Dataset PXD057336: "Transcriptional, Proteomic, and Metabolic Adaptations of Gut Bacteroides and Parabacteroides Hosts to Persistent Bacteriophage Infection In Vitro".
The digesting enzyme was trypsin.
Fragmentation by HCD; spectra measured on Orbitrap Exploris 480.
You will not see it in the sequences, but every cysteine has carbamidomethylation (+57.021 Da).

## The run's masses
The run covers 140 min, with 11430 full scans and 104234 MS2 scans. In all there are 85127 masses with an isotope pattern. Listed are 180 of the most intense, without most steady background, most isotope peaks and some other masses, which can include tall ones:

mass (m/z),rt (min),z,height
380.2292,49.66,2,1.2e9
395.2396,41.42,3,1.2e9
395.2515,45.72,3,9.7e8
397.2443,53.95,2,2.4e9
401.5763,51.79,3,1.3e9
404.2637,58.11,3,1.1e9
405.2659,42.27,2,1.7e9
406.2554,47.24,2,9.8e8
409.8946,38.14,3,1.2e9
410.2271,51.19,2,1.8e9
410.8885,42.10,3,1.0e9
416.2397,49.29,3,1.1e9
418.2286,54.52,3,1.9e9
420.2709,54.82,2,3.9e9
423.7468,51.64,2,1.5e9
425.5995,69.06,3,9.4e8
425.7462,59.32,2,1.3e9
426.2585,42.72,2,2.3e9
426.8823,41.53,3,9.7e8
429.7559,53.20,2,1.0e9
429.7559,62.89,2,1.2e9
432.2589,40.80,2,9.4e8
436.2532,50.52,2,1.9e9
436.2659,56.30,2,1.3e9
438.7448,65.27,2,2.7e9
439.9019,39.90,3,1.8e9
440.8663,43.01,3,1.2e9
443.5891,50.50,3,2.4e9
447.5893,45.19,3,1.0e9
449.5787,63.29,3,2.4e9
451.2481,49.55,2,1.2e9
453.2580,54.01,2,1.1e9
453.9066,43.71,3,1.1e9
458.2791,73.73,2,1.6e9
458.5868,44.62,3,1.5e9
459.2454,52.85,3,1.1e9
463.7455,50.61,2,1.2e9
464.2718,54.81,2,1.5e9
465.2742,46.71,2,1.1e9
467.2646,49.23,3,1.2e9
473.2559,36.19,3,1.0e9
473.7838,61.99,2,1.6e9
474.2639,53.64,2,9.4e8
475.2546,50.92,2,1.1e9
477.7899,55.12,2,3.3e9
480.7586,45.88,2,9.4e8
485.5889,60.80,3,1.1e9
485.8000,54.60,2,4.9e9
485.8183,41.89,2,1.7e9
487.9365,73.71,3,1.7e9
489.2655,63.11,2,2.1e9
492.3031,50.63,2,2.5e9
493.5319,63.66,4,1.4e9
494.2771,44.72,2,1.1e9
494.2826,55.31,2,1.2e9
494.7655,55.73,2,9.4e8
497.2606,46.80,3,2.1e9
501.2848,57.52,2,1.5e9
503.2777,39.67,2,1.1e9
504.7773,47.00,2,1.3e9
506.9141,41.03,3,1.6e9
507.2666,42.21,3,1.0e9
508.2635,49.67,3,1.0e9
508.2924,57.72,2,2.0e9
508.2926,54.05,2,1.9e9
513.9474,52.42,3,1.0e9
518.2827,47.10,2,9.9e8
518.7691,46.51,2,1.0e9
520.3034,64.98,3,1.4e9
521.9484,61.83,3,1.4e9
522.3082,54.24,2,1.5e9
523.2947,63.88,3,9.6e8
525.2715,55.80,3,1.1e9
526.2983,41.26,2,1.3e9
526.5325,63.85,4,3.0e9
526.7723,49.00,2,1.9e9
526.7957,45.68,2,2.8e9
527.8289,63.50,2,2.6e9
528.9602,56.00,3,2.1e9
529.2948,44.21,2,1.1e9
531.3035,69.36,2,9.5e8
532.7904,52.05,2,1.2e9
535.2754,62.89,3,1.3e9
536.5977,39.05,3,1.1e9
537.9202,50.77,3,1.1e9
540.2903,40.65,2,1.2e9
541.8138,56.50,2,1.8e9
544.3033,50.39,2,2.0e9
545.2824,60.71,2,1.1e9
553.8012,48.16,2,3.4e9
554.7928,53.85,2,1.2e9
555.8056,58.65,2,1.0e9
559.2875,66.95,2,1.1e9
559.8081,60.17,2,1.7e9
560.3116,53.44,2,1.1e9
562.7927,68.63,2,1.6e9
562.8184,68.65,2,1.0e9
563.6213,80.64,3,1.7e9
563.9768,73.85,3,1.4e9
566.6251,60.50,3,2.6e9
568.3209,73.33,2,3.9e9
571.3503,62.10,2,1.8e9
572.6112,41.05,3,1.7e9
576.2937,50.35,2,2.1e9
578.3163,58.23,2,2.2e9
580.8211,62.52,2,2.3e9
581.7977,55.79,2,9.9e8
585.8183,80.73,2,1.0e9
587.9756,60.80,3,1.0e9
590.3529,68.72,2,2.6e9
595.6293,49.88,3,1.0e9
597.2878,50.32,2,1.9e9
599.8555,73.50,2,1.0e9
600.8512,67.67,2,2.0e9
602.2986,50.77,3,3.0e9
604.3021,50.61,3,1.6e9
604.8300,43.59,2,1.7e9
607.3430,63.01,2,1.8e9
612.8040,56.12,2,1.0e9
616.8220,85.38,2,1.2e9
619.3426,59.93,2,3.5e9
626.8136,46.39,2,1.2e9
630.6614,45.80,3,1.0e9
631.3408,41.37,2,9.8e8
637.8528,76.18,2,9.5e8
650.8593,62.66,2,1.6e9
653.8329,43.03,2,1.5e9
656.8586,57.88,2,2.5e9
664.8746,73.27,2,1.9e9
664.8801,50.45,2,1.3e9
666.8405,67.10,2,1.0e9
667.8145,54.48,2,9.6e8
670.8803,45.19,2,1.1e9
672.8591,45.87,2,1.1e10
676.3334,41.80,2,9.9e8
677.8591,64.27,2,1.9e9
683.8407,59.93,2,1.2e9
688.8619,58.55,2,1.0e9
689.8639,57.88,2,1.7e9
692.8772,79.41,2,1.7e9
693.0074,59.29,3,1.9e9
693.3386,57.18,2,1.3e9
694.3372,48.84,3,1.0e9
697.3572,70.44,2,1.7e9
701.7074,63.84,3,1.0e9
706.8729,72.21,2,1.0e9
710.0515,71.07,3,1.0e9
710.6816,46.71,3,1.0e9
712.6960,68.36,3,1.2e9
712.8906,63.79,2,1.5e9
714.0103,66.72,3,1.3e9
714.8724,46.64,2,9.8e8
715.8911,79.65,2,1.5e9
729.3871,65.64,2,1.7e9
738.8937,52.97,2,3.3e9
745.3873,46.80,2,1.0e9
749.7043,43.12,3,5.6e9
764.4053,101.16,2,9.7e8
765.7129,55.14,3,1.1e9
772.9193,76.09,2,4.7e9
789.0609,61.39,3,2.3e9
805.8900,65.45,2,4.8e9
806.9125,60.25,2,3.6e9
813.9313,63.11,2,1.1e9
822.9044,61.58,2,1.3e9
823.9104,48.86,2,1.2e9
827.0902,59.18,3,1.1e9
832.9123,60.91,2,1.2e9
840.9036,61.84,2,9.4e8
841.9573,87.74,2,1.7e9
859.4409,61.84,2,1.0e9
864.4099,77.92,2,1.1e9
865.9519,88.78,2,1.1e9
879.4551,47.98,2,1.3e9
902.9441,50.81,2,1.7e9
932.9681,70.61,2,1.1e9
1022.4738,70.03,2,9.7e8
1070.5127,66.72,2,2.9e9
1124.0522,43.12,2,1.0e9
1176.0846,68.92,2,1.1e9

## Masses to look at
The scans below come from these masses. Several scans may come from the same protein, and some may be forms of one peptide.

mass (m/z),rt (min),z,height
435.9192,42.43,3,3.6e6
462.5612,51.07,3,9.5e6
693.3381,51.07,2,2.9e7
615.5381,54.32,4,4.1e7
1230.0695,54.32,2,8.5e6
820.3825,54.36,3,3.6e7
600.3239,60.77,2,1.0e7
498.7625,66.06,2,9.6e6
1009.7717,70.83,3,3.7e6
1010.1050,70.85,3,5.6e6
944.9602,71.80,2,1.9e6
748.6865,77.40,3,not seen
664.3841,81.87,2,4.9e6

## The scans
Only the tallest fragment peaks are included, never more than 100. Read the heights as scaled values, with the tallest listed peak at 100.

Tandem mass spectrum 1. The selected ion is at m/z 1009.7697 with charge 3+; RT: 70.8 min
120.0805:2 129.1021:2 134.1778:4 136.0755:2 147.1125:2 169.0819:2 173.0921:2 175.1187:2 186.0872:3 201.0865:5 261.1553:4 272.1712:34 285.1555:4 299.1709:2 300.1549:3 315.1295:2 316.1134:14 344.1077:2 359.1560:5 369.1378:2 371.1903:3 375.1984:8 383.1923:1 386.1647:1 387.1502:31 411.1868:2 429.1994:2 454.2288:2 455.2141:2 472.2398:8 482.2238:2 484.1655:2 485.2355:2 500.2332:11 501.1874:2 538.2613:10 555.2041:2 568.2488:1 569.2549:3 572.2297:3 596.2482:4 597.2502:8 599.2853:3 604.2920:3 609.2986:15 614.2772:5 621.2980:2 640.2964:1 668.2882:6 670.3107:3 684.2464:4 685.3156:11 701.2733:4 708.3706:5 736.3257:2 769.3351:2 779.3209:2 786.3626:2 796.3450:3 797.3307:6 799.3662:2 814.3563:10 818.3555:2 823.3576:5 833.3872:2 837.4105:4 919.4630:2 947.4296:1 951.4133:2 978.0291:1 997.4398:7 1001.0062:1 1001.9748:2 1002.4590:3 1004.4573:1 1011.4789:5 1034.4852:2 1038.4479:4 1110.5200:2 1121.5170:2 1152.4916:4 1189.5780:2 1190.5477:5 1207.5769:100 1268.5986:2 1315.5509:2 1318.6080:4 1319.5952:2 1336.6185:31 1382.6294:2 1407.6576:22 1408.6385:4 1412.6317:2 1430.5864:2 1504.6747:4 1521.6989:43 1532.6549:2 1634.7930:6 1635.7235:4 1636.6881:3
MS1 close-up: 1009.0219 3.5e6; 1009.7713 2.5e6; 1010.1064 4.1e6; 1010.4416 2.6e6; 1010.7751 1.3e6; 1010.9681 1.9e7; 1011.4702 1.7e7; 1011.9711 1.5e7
Labelled peaks: 175.1187 [y1], 272.1712 [y2], 621.2980 [y5], 736.3257 [y6], 823.3576 [y7], 951.4133 [y8], 1038.4479 [y9], 1152.4916 [y10], 1315.5509 [y11], 1430.5864 [y12], 596.2482 [b6], 919.4630 [b9], 1034.4852 [b10], 1121.5170 [b11], 1268.5986 [b12], 1382.6294 [b13], 799.3662 [b15++], 568.2488 [a6], 120.0805 [imm. F], 136.0755 [imm. Y]
Putative peptide: TDANGHPLLDSFNNTDYNSQSDYADPR (prob. 0.90)

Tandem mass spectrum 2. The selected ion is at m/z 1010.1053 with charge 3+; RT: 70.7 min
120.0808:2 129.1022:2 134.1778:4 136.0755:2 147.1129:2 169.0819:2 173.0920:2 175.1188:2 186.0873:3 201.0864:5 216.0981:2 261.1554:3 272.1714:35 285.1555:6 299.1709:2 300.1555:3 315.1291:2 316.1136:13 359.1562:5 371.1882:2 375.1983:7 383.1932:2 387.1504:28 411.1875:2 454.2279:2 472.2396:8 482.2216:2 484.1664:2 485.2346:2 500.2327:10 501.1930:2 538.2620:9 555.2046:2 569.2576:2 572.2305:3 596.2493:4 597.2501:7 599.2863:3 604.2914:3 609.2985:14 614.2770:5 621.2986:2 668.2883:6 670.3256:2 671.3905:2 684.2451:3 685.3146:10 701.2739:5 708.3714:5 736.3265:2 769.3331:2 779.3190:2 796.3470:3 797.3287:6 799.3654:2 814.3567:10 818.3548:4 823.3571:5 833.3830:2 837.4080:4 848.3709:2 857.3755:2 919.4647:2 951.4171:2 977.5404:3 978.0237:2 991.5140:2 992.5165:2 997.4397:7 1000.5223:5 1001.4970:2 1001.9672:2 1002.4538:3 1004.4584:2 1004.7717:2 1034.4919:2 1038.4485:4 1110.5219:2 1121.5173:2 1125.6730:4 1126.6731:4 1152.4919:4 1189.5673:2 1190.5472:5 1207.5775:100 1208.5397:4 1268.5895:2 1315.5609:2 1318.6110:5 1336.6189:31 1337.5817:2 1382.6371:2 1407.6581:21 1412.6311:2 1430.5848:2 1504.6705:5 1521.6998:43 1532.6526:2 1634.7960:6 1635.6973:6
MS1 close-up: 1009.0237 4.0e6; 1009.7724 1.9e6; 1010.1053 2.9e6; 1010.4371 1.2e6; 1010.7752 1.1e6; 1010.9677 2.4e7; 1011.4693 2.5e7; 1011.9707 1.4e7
Labelled peaks: 175.1188 [y1], 272.1714 [y2], 621.2986 [y5], 736.3265 [y6], 823.3571 [y7], 951.4171 [y8], 1038.4485 [y9], 1152.4919 [y10], 1315.5609 [y11], 1430.5848 [y12], 919.4647 [b9], 1034.4919 [b10], 1121.5173 [b11], 1268.5895 [b12], 1382.6371 [b13], 799.3654 [b15++], 848.3709 [b16-NH3++], 120.0808 [imm. F], 136.0755 [imm. Y]
Putative peptide: TDANGHPLLDSFNNTDYNSQSDYADPR isolated at M+1 (prob. 0.85)

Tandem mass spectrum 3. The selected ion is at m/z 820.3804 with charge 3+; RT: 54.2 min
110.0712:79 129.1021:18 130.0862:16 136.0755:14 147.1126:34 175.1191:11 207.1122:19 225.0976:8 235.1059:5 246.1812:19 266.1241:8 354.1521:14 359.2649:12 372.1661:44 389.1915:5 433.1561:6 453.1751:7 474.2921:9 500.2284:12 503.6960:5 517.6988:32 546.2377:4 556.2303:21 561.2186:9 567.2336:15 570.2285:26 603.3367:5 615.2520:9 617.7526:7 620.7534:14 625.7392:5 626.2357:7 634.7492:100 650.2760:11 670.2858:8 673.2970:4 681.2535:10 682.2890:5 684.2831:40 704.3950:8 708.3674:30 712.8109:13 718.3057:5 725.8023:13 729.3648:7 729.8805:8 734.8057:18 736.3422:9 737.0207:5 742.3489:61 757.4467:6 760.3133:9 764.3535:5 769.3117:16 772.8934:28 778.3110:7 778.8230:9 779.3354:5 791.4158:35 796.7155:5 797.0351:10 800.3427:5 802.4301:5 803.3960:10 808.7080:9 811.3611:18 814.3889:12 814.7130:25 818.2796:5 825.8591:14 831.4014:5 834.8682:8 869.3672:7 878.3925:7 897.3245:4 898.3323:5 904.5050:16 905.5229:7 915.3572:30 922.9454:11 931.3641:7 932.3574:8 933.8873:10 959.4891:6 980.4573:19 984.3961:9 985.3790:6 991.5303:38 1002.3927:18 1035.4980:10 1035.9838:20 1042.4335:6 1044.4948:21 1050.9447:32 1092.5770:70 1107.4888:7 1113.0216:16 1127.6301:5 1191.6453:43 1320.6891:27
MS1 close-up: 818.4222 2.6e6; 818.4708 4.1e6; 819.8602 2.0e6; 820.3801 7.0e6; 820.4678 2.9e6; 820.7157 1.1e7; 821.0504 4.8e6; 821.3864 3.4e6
Labelled peaks: 147.1126 [y1], 246.1812 [y2], 359.2649 [y3], 474.2921 [y4], 603.3367 [y5], 791.4158 [y7], 904.5050 [y8], 991.5303 [y9], 1092.5770 [y10], 1191.6453 [y11], 1320.6891 [y12], 772.8934 [y14++], 922.9454 [y17++], 980.4573 [y18++], 1044.4948 [y19++], 1113.0216 [y20++], 742.3489 [y20+++], 235.1059 [b2], 372.1661 [b3], 500.2284 [b4], 615.2520 [b5], 915.3572 [b8], 1002.3927 [b9], 570.2285 [b10++], 634.7492 [b11++], 684.2831 [b12++], 734.8057 [b13++], 834.8682 [b15++], 878.3925 [b16++], 1050.9447 [b19++], 1107.4888 [b20++], 129.1021 [y1-H2O], 130.0862 [y1-NH3], 1035.9838 [y19-NH3++], 354.1521 [b3-H2O], 898.3323 [b8-NH3], 561.2186 [b10-H2O++], 625.7392 [b11-H2O++], 626.2357 [b11-NH3++], 725.8023 [b13-H2O++], 769.3117 [b14-H2O++], 825.8591 [b15-H2O++], 869.3672 [b16-H2O++], 1042.4335 [b19-NH3++], 207.1122 [a2], 814.3889 [p-H2O+++], 814.7130 [p-NH3+++], 225.0976 [int SH], 266.1241 [int HQ], 433.1561 [int STED], 110.0712 [imm. H], 136.0755 [imm. Y]
Putative peptide: AYHQDNADSHEVTSLSTEDLVK (prob. 0.99)

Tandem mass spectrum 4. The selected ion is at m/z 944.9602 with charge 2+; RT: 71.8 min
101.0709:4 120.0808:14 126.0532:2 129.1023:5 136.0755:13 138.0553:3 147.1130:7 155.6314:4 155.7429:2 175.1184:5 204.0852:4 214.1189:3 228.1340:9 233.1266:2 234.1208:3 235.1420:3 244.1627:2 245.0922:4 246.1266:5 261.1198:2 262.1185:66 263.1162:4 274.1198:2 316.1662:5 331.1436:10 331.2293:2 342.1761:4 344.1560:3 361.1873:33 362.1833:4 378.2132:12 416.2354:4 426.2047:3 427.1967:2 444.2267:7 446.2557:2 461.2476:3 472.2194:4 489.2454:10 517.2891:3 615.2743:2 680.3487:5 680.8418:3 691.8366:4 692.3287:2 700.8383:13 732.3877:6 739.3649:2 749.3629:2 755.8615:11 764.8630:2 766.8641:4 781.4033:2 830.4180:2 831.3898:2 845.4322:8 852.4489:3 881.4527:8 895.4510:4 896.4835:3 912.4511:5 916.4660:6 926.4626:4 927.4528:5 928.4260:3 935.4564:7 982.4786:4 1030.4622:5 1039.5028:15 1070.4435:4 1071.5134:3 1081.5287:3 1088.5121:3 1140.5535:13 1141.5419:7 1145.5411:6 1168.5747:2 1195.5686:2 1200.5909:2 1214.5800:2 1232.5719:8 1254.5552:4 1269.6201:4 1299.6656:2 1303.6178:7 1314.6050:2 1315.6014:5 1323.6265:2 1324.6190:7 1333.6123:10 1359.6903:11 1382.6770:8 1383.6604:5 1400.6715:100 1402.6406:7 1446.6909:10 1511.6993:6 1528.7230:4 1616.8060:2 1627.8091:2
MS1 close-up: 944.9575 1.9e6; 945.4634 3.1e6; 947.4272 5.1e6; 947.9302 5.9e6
Labelled peaks: 147.1130 [y1], 331.2293 [y3], 446.2557 [y4], 732.3877 [y7], 895.4510 [y8], 982.4786 [y9], 1039.5028 [y10], 1140.5535 [y11], 1303.6178 [y12], 1400.6715 [y13], 700.8383 [y13++], 1528.7230 [y14], 764.8630 [y14++], 1627.8091 [y15], 262.1185 [b2], 361.1873 [b3], 489.2454 [b4], 749.3629 [b6], 129.1023 [y1-H2O], 691.8366 [y13-H2O++], 692.3287 [y13-NH3++], 1511.6993 [y14-NH3], 755.8615 [y14-H2O++], 245.0922 [b2-NH3], 344.1560 [b3-NH3], 472.2194 [b4-NH3], 234.1208 [a2], 461.2476 [a4], 214.1189 [int NV], 228.1340 [int VQ], 342.1761 [int NVQ], 101.0709 [imm. Q], 120.0808 [imm. F], 136.0755 [imm. Y]
Putative peptide: FNVQPYTGSYSQADALK (prob. 0.99)
Another precursor seems to contribute: CIGILTSGGDAPGM[+15.9949]NAAIR (2+), giving 175.1184 [y1], 274.1198 [b2], 331.1436 [b3], 444.2267 [b4], 845.4322 [y8], 916.4660 [y9], 1088.5121 [y11], 1145.5411 [y12], 1232.5719 [y13], 1333.6123 [y14], 1446.6909 [y15], 1616.8060 [y17]

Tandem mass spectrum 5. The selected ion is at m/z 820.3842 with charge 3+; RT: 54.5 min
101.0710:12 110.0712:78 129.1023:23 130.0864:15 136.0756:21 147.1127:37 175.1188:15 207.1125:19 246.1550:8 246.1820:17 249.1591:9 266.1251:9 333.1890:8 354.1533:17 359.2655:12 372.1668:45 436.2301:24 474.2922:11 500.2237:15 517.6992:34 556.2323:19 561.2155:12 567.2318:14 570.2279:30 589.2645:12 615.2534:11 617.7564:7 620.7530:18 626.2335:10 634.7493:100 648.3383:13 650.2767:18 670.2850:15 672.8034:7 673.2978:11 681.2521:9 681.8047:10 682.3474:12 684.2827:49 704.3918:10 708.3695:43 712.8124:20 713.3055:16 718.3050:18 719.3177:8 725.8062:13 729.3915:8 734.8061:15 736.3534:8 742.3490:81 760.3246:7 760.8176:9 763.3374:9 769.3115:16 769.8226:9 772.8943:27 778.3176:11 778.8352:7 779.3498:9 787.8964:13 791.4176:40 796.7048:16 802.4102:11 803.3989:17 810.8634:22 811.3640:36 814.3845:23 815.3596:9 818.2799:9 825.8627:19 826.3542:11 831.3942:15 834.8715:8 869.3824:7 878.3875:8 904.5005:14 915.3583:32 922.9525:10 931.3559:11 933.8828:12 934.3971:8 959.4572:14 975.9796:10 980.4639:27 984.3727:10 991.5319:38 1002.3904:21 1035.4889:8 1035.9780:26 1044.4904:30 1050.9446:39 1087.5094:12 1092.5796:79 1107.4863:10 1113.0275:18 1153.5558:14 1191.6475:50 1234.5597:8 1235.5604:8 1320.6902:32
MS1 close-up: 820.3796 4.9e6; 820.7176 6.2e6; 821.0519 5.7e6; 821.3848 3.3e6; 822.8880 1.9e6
The same precursor as scan 3 and at about the same time. Shared peaks include scan 3's y11, y12, y14++, y17++, y18++, y19++, y20++ and y20+++.
Labelled peaks: 147.1127 [y1], 246.1820 [y2], 359.2655 [y3], 474.2922 [y4], 704.3918 [y6], 791.4176 [y7], 904.5005 [y8], 991.5319 [y9], 1092.5796 [y10], 1191.6475 [y11], 1320.6902 [y12], 772.8943 [y14++], 922.9525 [y17++], 980.4639 [y18++], 1044.4904 [y19++], 1113.0275 [y20++], 742.3490 [y20+++], 796.7048 [y21+++], 372.1668 [b3], 500.2237 [b4], 615.2534 [b5], 915.3583 [b8], 1002.3904 [b9], 570.2279 [b10++], 634.7493 [b11++], 684.2827 [b12++], 734.8061 [b13++], 778.3176 [b14++], 834.8715 [b15++], 878.3875 [b16++], 1050.9446 [b19++], 1107.4863 [b20++], 129.1023 [y1-H2O], 130.0864 [y1-NH3], 1035.4889 [y19-H2O++], 1035.9780 [y19-NH3++], 354.1533 [b3-H2O], 984.3727 [b9-H2O], 561.2155 [b10-H2O++], 626.2335 [b11-NH3++], 725.8062 [b13-H2O++], 769.3115 [b14-H2O++], 825.8627 [b15-H2O++], 826.3542 [b15-NH3++], 869.3824 [b16-H2O++], 207.1125 [a2], 814.3845 [p-H2O+++], 266.1251 [int HQ], 101.0710 [imm. Q], 110.0712 [imm. H], 136.0756 [imm. Y]
Putative peptide: AYHQDNADSHEVTSLSTEDLVK (prob. 0.99)

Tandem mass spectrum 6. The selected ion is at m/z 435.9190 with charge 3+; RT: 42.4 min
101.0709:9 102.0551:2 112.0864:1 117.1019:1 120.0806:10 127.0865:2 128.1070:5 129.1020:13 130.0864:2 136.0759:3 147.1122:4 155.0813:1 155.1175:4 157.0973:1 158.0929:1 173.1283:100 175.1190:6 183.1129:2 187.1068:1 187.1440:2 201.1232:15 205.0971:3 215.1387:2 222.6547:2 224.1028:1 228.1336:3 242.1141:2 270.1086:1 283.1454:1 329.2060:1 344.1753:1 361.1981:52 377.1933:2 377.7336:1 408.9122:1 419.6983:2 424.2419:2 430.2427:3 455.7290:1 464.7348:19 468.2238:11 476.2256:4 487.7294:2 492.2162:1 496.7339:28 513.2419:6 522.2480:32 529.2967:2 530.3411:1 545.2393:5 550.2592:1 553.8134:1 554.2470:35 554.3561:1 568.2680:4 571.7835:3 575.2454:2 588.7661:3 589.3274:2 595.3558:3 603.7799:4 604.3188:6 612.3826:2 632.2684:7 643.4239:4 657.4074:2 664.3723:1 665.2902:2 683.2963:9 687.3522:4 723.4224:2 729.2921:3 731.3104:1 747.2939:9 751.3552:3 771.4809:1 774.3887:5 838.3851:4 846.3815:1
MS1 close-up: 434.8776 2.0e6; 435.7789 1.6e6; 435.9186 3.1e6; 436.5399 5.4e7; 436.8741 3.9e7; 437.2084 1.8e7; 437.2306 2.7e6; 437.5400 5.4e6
Labelled peaks: 147.1122 [y1], 522.2480 [y4], 751.3552 [y6], 838.3851 [y7], 419.6983 [y7++], 589.3274 [y10++], 129.1020 [y1-H2O], 130.0864 [y1-NH3], 430.2427 [p-NH3+++], 101.0709 [imm. Q], 136.0759 [imm. Y]
Putative peptide: KILISQTYPDK (prob. 0.40)

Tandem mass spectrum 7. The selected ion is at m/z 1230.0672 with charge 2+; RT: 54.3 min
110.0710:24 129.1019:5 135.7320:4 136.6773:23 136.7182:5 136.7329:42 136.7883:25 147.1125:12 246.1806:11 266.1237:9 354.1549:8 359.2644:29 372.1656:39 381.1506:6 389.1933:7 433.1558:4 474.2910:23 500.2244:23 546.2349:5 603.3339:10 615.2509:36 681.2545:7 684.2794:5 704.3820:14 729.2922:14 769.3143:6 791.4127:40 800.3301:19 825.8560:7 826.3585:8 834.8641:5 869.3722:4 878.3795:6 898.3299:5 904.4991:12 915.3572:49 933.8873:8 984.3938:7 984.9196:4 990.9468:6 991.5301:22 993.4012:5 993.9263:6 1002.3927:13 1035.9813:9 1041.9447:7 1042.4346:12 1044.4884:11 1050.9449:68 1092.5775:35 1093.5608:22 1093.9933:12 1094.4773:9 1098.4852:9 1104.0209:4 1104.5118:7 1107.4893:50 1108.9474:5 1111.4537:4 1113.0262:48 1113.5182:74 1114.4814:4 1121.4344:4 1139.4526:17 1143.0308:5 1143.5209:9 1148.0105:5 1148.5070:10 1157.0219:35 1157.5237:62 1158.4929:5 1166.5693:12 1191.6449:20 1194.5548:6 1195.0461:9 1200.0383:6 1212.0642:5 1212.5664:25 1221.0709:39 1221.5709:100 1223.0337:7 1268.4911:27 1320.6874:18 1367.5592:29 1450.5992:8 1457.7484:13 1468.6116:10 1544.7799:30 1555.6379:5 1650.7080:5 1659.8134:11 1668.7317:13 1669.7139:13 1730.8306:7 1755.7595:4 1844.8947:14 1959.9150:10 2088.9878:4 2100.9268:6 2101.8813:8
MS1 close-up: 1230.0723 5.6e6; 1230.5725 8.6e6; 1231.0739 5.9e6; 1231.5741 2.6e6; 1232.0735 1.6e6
The same neutral mass as scan 3, in a different charge state and at about the same time. Shared peaks include that scan's y7, y8, y9, y10, y11, y12, y19++ and y20++.
Labelled peaks: 147.1125 [y1], 246.1806 [y2], 359.2644 [y3], 474.2910 [y4], 603.3339 [y5], 704.3820 [y6], 791.4127 [y7], 904.4991 [y8], 991.5301 [y9], 1092.5775 [y10], 1191.6449 [y11], 1320.6874 [y12], 1457.7484 [y13], 1544.7799 [y14], 1659.8134 [y15], 1730.8306 [y16], 1844.8947 [y17], 1959.9150 [y18], 1044.4884 [y19++], 1113.0262 [y20++], 1194.5548 [y21++], 372.1656 [b3], 500.2244 [b4], 615.2509 [b5], 729.2922 [b6], 800.3301 [b7], 915.3572 [b8], 1002.3927 [b9], 1139.4526 [b10], 1268.4911 [b11], 1367.5592 [b12], 684.2794 [b12++], 1468.6116 [b13], 1555.6379 [b14], 1668.7317 [b15], 834.8641 [b15++], 1755.7595 [b16], 878.3795 [b16++], 1050.9449 [b19++], 1107.4893 [b20++], 1157.0219 [b21++], 129.1019 [y1-H2O], 1035.9813 [y19-NH3++], 1104.0209 [y20-H2O++], 1104.5118 [y20-NH3++], 354.1549 [b3-H2O], 898.3299 [b8-NH3], 1121.4344 [b10-H2O], 1450.5992 [b13-H2O], 769.3143 [b14-H2O++], 1650.7080 [b15-H2O], 825.8560 [b15-H2O++], 826.3585 [b15-NH3++], 869.3722 [b16-H2O++], 984.9196 [b18-NH3++], 1042.4346 [b19-NH3++], 1098.4852 [b20-H2O++], 1148.0105 [b21-H2O++], 1148.5070 [b21-NH3++], 1111.4537 [a10], 1221.0709 [p-H2O++], 266.1237 [int HQ], 381.1506 [int HQD], 433.1558 [int STED], 110.0710 [imm. H], 1113.5182 [y20++ isotope], 1157.5237 [b21++ isotope], 1195.0461 [y21++ isotope], 1221.5709 [p-H2O++ isotope]
Putative peptide: AYHQDNADSHEVTSLSTEDLVK (prob. 0.99)

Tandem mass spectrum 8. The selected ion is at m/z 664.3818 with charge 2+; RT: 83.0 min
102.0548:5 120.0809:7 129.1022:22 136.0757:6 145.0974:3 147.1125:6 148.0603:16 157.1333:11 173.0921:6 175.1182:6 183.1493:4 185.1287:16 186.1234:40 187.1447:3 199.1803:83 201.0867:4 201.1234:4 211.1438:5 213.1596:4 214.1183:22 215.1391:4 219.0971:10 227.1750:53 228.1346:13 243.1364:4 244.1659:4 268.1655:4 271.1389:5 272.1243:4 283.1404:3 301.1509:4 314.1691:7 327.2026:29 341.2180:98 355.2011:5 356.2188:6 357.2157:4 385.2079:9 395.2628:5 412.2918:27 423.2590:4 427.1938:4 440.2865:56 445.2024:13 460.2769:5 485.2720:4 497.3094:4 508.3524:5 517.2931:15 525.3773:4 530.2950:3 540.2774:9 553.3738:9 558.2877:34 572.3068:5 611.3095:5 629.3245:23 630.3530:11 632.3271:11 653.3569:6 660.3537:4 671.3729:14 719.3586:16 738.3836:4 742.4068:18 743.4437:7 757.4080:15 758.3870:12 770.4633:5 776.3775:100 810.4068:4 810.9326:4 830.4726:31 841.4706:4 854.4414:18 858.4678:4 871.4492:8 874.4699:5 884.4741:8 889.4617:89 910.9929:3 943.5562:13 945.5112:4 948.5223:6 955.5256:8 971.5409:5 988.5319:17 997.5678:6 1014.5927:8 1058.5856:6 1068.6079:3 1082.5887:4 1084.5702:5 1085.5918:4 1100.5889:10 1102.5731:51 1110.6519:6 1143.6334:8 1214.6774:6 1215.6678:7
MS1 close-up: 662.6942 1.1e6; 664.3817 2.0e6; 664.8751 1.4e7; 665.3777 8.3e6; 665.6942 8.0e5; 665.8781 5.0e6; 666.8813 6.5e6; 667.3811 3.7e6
Labelled peaks: 175.1182 [y1], 630.3530 [y5], 743.4437 [y6], 830.4726 [y7], 943.5562 [y8], 1014.5927 [y9], 1143.6334 [y10], 1214.6774 [y11], 185.1287 [b2], 314.1691 [b3], 385.2079 [b4], 997.5678 [y9-NH3], 157.1333 [a2], 357.2157 [a4], 102.0548 [imm. E]
Putative peptide: IAEAISLINEVR (prob. 0.90)
Another precursor seems to contribute: IINVLGSDGKLAE (2+), giving 148.0603 [y1], 219.0971 [y2], 227.1750 [b2], 341.2180 [b3], 440.2865 [b4], 460.2769 [y4], 553.3738 [b5], 632.3271 [y6], 719.3586 [y7], 776.3775 [y8], 889.4617 [y9], 988.5319 [y10], 1102.5731 [y11], 1110.6519 [b11]

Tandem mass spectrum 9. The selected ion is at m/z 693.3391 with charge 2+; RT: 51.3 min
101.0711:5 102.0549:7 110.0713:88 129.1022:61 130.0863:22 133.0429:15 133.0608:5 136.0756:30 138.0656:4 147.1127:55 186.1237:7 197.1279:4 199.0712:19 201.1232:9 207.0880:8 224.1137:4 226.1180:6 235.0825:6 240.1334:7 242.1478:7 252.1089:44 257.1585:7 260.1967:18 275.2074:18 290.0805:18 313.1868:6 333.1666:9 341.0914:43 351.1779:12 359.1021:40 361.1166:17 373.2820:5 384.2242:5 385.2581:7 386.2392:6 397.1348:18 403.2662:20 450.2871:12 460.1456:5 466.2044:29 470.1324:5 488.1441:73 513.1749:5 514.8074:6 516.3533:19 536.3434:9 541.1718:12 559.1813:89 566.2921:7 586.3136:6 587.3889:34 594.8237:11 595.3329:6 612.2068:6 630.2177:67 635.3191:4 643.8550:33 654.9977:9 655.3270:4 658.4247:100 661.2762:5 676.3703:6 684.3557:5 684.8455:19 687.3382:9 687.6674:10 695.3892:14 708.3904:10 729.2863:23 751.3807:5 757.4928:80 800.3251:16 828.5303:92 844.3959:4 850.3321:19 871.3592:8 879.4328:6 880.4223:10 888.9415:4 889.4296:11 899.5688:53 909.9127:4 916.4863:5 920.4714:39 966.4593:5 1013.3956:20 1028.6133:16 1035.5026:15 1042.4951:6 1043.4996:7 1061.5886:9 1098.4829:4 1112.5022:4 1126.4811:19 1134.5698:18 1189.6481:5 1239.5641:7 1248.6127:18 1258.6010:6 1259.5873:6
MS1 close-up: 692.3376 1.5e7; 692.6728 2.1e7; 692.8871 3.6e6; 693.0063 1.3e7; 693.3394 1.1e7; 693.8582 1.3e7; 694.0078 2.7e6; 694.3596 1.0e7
Labelled peaks: 147.1127 [y1], 260.1967 [y2], 373.2820 [y3], 536.3434 [y4], 708.3904 [y6], 920.4714 [y8], 1035.5026 [y9], 1134.5698 [y10], 1248.6127 [y11], 252.1089 [b2], 351.1779 [b3], 466.2044 [b4], 850.3321 [b8], 1013.3956 [b9], 1126.4811 [b10], 1239.5641 [b11], 129.1022 [y1-H2O], 130.0863 [y1-NH3], 235.0825 [b2-NH3], 333.1666 [b3-H2O], 224.1137 [a2], 1098.4829 [a10], 110.0713 [imm. H], 136.0756 [imm. Y]
Putative peptide: HNVDPDGDYLIK (prob. 0.99)

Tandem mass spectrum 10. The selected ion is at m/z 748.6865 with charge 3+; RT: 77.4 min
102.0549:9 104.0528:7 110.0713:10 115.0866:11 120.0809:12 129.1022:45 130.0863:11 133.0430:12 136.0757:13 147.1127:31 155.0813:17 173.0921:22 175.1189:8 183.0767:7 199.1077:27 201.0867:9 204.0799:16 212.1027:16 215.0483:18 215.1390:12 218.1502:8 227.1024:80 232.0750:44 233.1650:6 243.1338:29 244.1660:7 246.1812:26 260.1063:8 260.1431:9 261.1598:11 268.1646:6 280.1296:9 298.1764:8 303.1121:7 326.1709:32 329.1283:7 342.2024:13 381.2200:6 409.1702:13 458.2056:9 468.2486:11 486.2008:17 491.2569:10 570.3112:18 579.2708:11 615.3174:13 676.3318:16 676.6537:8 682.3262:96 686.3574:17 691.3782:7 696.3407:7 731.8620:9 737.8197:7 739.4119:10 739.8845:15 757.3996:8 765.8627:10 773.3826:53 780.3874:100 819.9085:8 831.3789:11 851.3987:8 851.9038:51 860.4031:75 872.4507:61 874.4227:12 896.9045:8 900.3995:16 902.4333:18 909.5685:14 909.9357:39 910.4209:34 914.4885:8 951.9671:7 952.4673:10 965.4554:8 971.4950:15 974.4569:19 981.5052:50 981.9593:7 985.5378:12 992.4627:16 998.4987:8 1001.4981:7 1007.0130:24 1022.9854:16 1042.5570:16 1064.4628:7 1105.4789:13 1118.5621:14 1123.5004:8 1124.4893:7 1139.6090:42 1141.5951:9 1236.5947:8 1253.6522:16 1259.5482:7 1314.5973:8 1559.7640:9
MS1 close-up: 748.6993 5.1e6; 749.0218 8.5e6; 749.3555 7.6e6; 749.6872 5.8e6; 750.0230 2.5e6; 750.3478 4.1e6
Labelled peaks: none made
Putative peptide: none found
Some peaks fit a peptide that may have been co-isolated: ACADNSIMKNPGIVSAFSYAK (3+), giving 147.1127 [y1], 218.1502 [y2], 232.0750 [b2], 303.1121 [b3], 468.2486 [y4], 615.3174 [y5], 773.3826 [y7], 872.4507 [y8], 985.5378 [y9], 1042.5570 [y10], 1105.4789 [b10], 1139.6090 [y11], 1253.6522 [y12], 1259.5482 [b12]

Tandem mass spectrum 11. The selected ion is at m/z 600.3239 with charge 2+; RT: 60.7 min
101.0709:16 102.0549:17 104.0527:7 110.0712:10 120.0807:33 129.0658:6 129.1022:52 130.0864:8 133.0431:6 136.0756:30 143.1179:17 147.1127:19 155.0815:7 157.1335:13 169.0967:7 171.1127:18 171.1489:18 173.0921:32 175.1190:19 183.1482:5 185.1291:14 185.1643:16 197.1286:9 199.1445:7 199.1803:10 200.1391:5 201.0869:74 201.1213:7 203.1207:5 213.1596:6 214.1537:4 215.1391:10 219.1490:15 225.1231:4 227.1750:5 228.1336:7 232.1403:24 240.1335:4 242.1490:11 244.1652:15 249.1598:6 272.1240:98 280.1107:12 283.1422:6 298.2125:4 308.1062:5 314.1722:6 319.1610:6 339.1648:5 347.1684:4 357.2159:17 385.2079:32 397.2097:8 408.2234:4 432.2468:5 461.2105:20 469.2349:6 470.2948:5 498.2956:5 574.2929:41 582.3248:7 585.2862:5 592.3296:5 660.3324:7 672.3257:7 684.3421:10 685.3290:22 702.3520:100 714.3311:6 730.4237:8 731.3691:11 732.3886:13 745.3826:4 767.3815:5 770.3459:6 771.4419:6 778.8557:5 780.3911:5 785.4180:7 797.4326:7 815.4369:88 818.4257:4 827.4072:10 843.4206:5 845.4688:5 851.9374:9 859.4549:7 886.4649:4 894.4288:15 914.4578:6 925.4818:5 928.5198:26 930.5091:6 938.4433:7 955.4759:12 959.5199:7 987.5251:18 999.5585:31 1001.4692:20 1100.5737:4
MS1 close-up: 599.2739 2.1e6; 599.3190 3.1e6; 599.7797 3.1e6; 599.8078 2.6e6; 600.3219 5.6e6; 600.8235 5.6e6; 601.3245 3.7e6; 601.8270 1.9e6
Labelled peaks: 175.1190 [y1], 232.1403 [y2], 347.1684 [y3], 461.2105 [y4], 574.2929 [y5], 702.3520 [y6], 815.4369 [y7], 408.2234 [y7++], 928.5198 [y8], 999.5585 [y9], 201.0869 [b2], 272.1240 [b3], 385.2079 [b4], 498.2956 [b5], 684.3421 [y6-H2O], 685.3290 [y6-NH3], 797.4326 [y7-H2O], 173.0921 [a2], 357.2159 [a4], 470.2948 [a5], 157.1335 [int AL-CO], 185.1291 [int AL], 199.1803 [int LI-CO], 200.1391 [int LN-CO], 214.1537 [int IQ-CO], 227.1750 [int LI], 228.1336 [int LN], 242.1490 [int IQ], 298.2125 [int ALI], 314.1722 [int EAL], 101.0709 [imm. Q], 102.0549 [imm. E]
Putative peptide: AEALIQLNDGR (prob. 0.99)

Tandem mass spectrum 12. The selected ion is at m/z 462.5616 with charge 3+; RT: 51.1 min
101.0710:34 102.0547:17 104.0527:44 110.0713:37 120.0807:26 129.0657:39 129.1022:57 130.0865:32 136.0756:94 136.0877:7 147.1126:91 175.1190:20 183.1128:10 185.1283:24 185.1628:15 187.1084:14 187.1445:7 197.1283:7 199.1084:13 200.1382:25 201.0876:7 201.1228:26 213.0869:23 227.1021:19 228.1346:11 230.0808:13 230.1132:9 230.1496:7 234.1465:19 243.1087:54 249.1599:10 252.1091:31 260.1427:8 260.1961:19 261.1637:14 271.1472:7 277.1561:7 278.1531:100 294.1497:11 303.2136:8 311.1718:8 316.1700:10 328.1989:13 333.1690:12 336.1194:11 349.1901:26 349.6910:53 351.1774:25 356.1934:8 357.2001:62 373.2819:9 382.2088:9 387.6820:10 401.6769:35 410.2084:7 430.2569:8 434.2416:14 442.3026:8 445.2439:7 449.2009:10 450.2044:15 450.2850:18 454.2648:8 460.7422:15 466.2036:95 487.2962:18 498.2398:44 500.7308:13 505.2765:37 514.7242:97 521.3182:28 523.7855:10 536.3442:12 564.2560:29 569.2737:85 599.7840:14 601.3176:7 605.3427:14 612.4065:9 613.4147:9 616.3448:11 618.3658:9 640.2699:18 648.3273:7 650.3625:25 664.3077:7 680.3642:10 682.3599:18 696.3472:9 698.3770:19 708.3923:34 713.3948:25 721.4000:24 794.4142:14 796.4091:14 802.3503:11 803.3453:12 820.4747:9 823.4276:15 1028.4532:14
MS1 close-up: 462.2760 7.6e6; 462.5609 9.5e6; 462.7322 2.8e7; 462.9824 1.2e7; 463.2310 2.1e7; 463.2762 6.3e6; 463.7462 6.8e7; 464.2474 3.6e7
The same neutral mass as scan 9, in a different charge state and at about the same time. Shared peaks include scan 9's b2, b3, b4, y1, y2, y3, y4 and y6.
Labelled peaks: 147.1126 [y1], 260.1961 [y2], 373.2819 [y3], 187.1445 [y3++], 536.3442 [y4], 708.3923 [y6], 823.4276 [y7], 460.7422 [y8++], 252.1091 [b2], 351.1774 [b3], 466.2036 [b4], 129.1022 [y1-H2O], 130.0865 [y1-NH3], 333.1690 [b3-H2O], 336.1194 [int GDY], 449.2009 [int GDYL], 110.0713 [imm. H], 136.0756 [imm. Y]
Putative peptide: HNVDPDGDYLIK (prob. 0.99)

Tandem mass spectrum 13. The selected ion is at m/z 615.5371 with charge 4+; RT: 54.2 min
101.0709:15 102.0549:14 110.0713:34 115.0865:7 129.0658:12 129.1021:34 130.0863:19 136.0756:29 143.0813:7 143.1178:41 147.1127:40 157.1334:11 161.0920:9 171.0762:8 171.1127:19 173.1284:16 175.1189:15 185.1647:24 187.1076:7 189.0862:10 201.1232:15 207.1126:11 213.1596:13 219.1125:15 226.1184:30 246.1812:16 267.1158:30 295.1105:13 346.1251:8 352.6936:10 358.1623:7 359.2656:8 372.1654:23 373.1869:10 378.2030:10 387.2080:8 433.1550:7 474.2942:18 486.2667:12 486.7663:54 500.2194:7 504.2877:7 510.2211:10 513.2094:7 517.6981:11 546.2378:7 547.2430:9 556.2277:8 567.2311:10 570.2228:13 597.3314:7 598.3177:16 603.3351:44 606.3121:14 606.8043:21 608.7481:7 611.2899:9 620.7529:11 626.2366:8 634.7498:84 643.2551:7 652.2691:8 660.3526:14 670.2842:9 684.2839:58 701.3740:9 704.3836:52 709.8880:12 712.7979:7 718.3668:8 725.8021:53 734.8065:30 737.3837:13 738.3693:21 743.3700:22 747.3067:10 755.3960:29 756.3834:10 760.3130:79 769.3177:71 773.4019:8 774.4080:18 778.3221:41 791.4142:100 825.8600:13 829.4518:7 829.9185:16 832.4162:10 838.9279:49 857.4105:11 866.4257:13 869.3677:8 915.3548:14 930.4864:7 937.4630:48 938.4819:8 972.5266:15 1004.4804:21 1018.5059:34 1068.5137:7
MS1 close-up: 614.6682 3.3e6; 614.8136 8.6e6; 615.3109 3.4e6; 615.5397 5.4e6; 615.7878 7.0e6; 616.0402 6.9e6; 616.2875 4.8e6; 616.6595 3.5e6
The same neutral mass as scan 3, in a different charge state and at about the same time. Shared peaks include scan 3's b12++, b13++, y1, y2, y3, y4, y5 and y7.
Labelled peaks: 147.1127 [y1], 246.1812 [y2], 359.2656 [y3], 474.2942 [y4], 603.3351 [y5], 704.3836 [y6], 352.6936 [y6++], 791.4142 [y7], 372.1654 [b3], 500.2194 [b4], 915.3548 [b8], 570.2228 [b10++], 634.7498 [b11++], 684.2839 [b12++], 734.8065 [b13++], 778.3221 [b14++], 129.1021 [y1-H2O], 130.0863 [y1-NH3], 773.4019 [y7-H2O], 387.2080 [y7-H2O++], 857.4105 [y16-NH3++], 626.2366 [b11-NH3++], 725.8021 [b13-H2O++], 769.3177 [b14-H2O++], 825.8600 [b15-H2O++], 869.3677 [b16-H2O++], 207.1126 [a2], 161.0920 [int TS-CO], 171.0762 [int TS-H2O], 173.1284 [int VT-CO], 185.1647 [int LV-CO], 189.0862 [int TS], 201.1232 [int VT], 213.1596 [int LV], 346.1251 [int TED], 358.1623 [int EDL], 433.1550 [int STED], 101.0709 [imm. Q], 102.0549 [imm. E], 110.0713 [imm. H], 136.0756 [imm. Y]
Putative peptide: AYHQDNADSHEVTSLSTEDLVK (prob. 0.99)

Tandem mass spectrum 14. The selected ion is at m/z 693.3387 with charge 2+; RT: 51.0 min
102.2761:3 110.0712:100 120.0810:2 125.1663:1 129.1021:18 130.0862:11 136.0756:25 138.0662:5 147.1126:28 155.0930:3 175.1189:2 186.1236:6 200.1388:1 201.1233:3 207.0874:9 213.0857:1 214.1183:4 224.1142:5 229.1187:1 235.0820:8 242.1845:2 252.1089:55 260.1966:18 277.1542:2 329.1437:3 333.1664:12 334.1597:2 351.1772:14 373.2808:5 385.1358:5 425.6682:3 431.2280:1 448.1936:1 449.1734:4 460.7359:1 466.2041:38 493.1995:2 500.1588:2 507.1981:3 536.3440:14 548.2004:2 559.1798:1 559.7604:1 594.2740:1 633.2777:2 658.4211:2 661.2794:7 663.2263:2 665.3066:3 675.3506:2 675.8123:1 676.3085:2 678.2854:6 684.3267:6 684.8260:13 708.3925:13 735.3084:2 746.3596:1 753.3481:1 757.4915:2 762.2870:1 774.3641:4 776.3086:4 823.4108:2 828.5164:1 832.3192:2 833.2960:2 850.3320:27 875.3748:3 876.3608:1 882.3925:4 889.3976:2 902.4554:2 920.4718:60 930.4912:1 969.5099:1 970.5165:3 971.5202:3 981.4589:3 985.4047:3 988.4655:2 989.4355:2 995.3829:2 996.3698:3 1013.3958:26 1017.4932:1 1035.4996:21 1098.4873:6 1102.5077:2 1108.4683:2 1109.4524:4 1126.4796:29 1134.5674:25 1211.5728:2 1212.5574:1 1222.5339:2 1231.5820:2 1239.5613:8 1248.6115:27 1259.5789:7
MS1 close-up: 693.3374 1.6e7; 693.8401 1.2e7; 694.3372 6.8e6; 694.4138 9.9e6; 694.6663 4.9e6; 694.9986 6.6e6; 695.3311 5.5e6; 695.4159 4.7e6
Same neutral mass as scan 12, in a different charge state and at about the same time. Recurring here: that scan's b3, b4, y1, y2, y3, y4, y6 and y8++.
Labelled peaks: 147.1126 [y1], 260.1966 [y2], 373.2808 [y3], 536.3440 [y4], 708.3925 [y6], 920.4718 [y8], 460.7359 [y8++], 1035.4996 [y9], 1134.5674 [y10], 1248.6115 [y11], 252.1089 [b2], 351.1772 [b3], 466.2041 [b4], 678.2854 [b6], 735.3084 [b7], 850.3320 [b8], 425.6682 [b8++], 1013.3958 [b9], 507.1981 [b9++], 1126.4796 [b10], 1239.5613 [b11], 129.1021 [y1-H2O], 130.0862 [y1-NH3], 242.1845 [y2-H2O], 902.4554 [y8-H2O], 1017.4932 [y9-H2O], 1231.5820 [y11-NH3], 235.0820 [b2-NH3], 333.1664 [b3-H2O], 448.1936 [b4-H2O], 449.1734 [b4-NH3], 832.3192 [b8-H2O], 995.3829 [b9-H2O], 996.3698 [b9-NH3], 1108.4683 [b10-H2O], 1109.4524 [b10-NH3], 1222.5339 [b11-NH3], 224.1142 [a2], 985.4047 [a9], 1098.4873 [a10], 1211.5728 [a11], 684.3267 [p-H2O++], 684.8260 [p-NH3++], 186.1236 [int NV-CO], 213.0857 [int DP], 214.1183 [int NV], 277.1542 [int YL], 329.1437 [int NVD], 385.1358 [int DPDG], 548.2004 [int PDGDY], 661.2794 [int PDGDYL], 110.0712 [imm. H], 136.0756 [imm. Y]
Putative peptide: HNVDPDGDYLIK (prob. 0.99)

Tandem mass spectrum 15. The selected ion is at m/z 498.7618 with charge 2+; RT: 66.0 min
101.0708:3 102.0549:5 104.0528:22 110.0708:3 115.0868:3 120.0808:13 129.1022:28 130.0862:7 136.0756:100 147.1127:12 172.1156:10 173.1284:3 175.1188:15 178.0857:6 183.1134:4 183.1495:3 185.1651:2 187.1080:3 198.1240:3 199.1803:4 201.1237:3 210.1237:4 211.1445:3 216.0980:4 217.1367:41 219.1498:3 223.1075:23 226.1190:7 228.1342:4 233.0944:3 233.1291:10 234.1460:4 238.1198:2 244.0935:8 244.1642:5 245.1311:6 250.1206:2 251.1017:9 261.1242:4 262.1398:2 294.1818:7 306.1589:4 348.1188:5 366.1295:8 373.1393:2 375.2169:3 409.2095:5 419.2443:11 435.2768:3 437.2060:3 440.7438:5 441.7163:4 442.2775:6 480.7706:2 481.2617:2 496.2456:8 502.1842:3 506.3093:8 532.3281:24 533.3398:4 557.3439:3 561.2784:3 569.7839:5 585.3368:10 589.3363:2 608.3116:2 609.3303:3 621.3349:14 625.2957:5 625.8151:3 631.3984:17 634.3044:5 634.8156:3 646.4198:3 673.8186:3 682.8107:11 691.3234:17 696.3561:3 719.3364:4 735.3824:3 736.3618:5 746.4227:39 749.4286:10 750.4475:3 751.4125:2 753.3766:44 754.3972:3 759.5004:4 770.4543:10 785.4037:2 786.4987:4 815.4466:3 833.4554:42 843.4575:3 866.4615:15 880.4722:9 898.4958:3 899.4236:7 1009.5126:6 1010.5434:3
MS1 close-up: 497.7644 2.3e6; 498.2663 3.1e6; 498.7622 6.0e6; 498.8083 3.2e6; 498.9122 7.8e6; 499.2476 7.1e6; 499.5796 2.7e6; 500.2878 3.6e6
Labelled peaks: 175.1188 [y1], 306.1589 [y2], 419.2443 [y3], 532.3281 [y4], 631.3984 [y5], 746.4227 [y6], 833.4554 [y7], 251.1017 [b2], 366.1295 [b3], 815.4466 [y7-H2O], 233.0944 [b2-H2O], 348.1188 [b3-H2O], 223.1075 [a2], 104.0528 [imm. M], 136.0756 [imm. Y]
Putative peptide: YSDVLLMR (prob. 0.99)
Another precursor seems to contribute: INEEEMKDAFLR (3+), giving 228.1342 [b2], 506.3093 [y4], 621.3349 [y5], 749.4286 [y6], 880.4722 [y7], 1009.5126 [y8]

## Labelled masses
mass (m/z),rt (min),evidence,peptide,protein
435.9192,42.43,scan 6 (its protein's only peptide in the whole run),KILISQTYPDK (only a guess),"Histidine kinase-, DNA gyrase B-, and HSP90-like ATPase (A0A1I4ZU96), if the peptide is right (rests on one peptide)"
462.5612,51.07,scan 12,HNVDPDGDYLIK,RagB/SusD family nutrient uptake outer membrane protein (A0A412P7F0)
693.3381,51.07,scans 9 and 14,HNVDPDGDYLIK,RagB/SusD family nutrient uptake outer membrane protein (A0A412P7F0)
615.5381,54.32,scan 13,AYHQDNADSHEVTSLSTEDLVK,RagB/SusD family nutrient uptake outer membrane protein (A0A412P7F0)
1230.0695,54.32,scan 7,AYHQDNADSHEVTSLSTEDLVK,RagB/SusD family nutrient uptake outer membrane protein (A0A412P7F0)
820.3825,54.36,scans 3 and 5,AYHQDNADSHEVTSLSTEDLVK,RagB/SusD family nutrient uptake outer membrane protein (A0A412P7F0)
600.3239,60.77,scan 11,AEALIQLNDGR,RagB/SusD family nutrient uptake outer membrane protein (A0A412P7F0)
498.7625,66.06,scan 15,YSDVLLMR,RagB/SusD family nutrient uptake outer membrane protein (A0A412P7F0)
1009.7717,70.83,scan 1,TDANGHPLLDSFNNTDYNSQSDYADPR,RagB/SusD family nutrient uptake outer membrane protein (A0A412P7F0)
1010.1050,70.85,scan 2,TDANGHPLLDSFNNTDYNSQSDYADPR isolated at M+1,RagB/SusD family nutrient uptake outer membrane protein (A0A412P7F0)
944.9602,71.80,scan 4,FNVQPYTGSYSQADALK,RagB/SusD family nutrient uptake outer membrane protein (A0A412P7F0)
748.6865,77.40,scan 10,no label,-
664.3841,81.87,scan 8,IAEAISLINEVR,RagB/SusD family nutrient uptake outer membrane protein (A0A412P7F0)

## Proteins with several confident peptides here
- Scans 1, 2, 3, 4, 5, 7, 8, 9, 11, 12, 13, 14 and 15: 7 peptides of RagB/SusD family nutrient uptake outer membrane protein (DWX27_14145, A0A412P7F0, Bacteroides intestinalis). These scans cover residues 230-251, 339-365, 406-417, 432-462 and 483-499 of its 577 residues.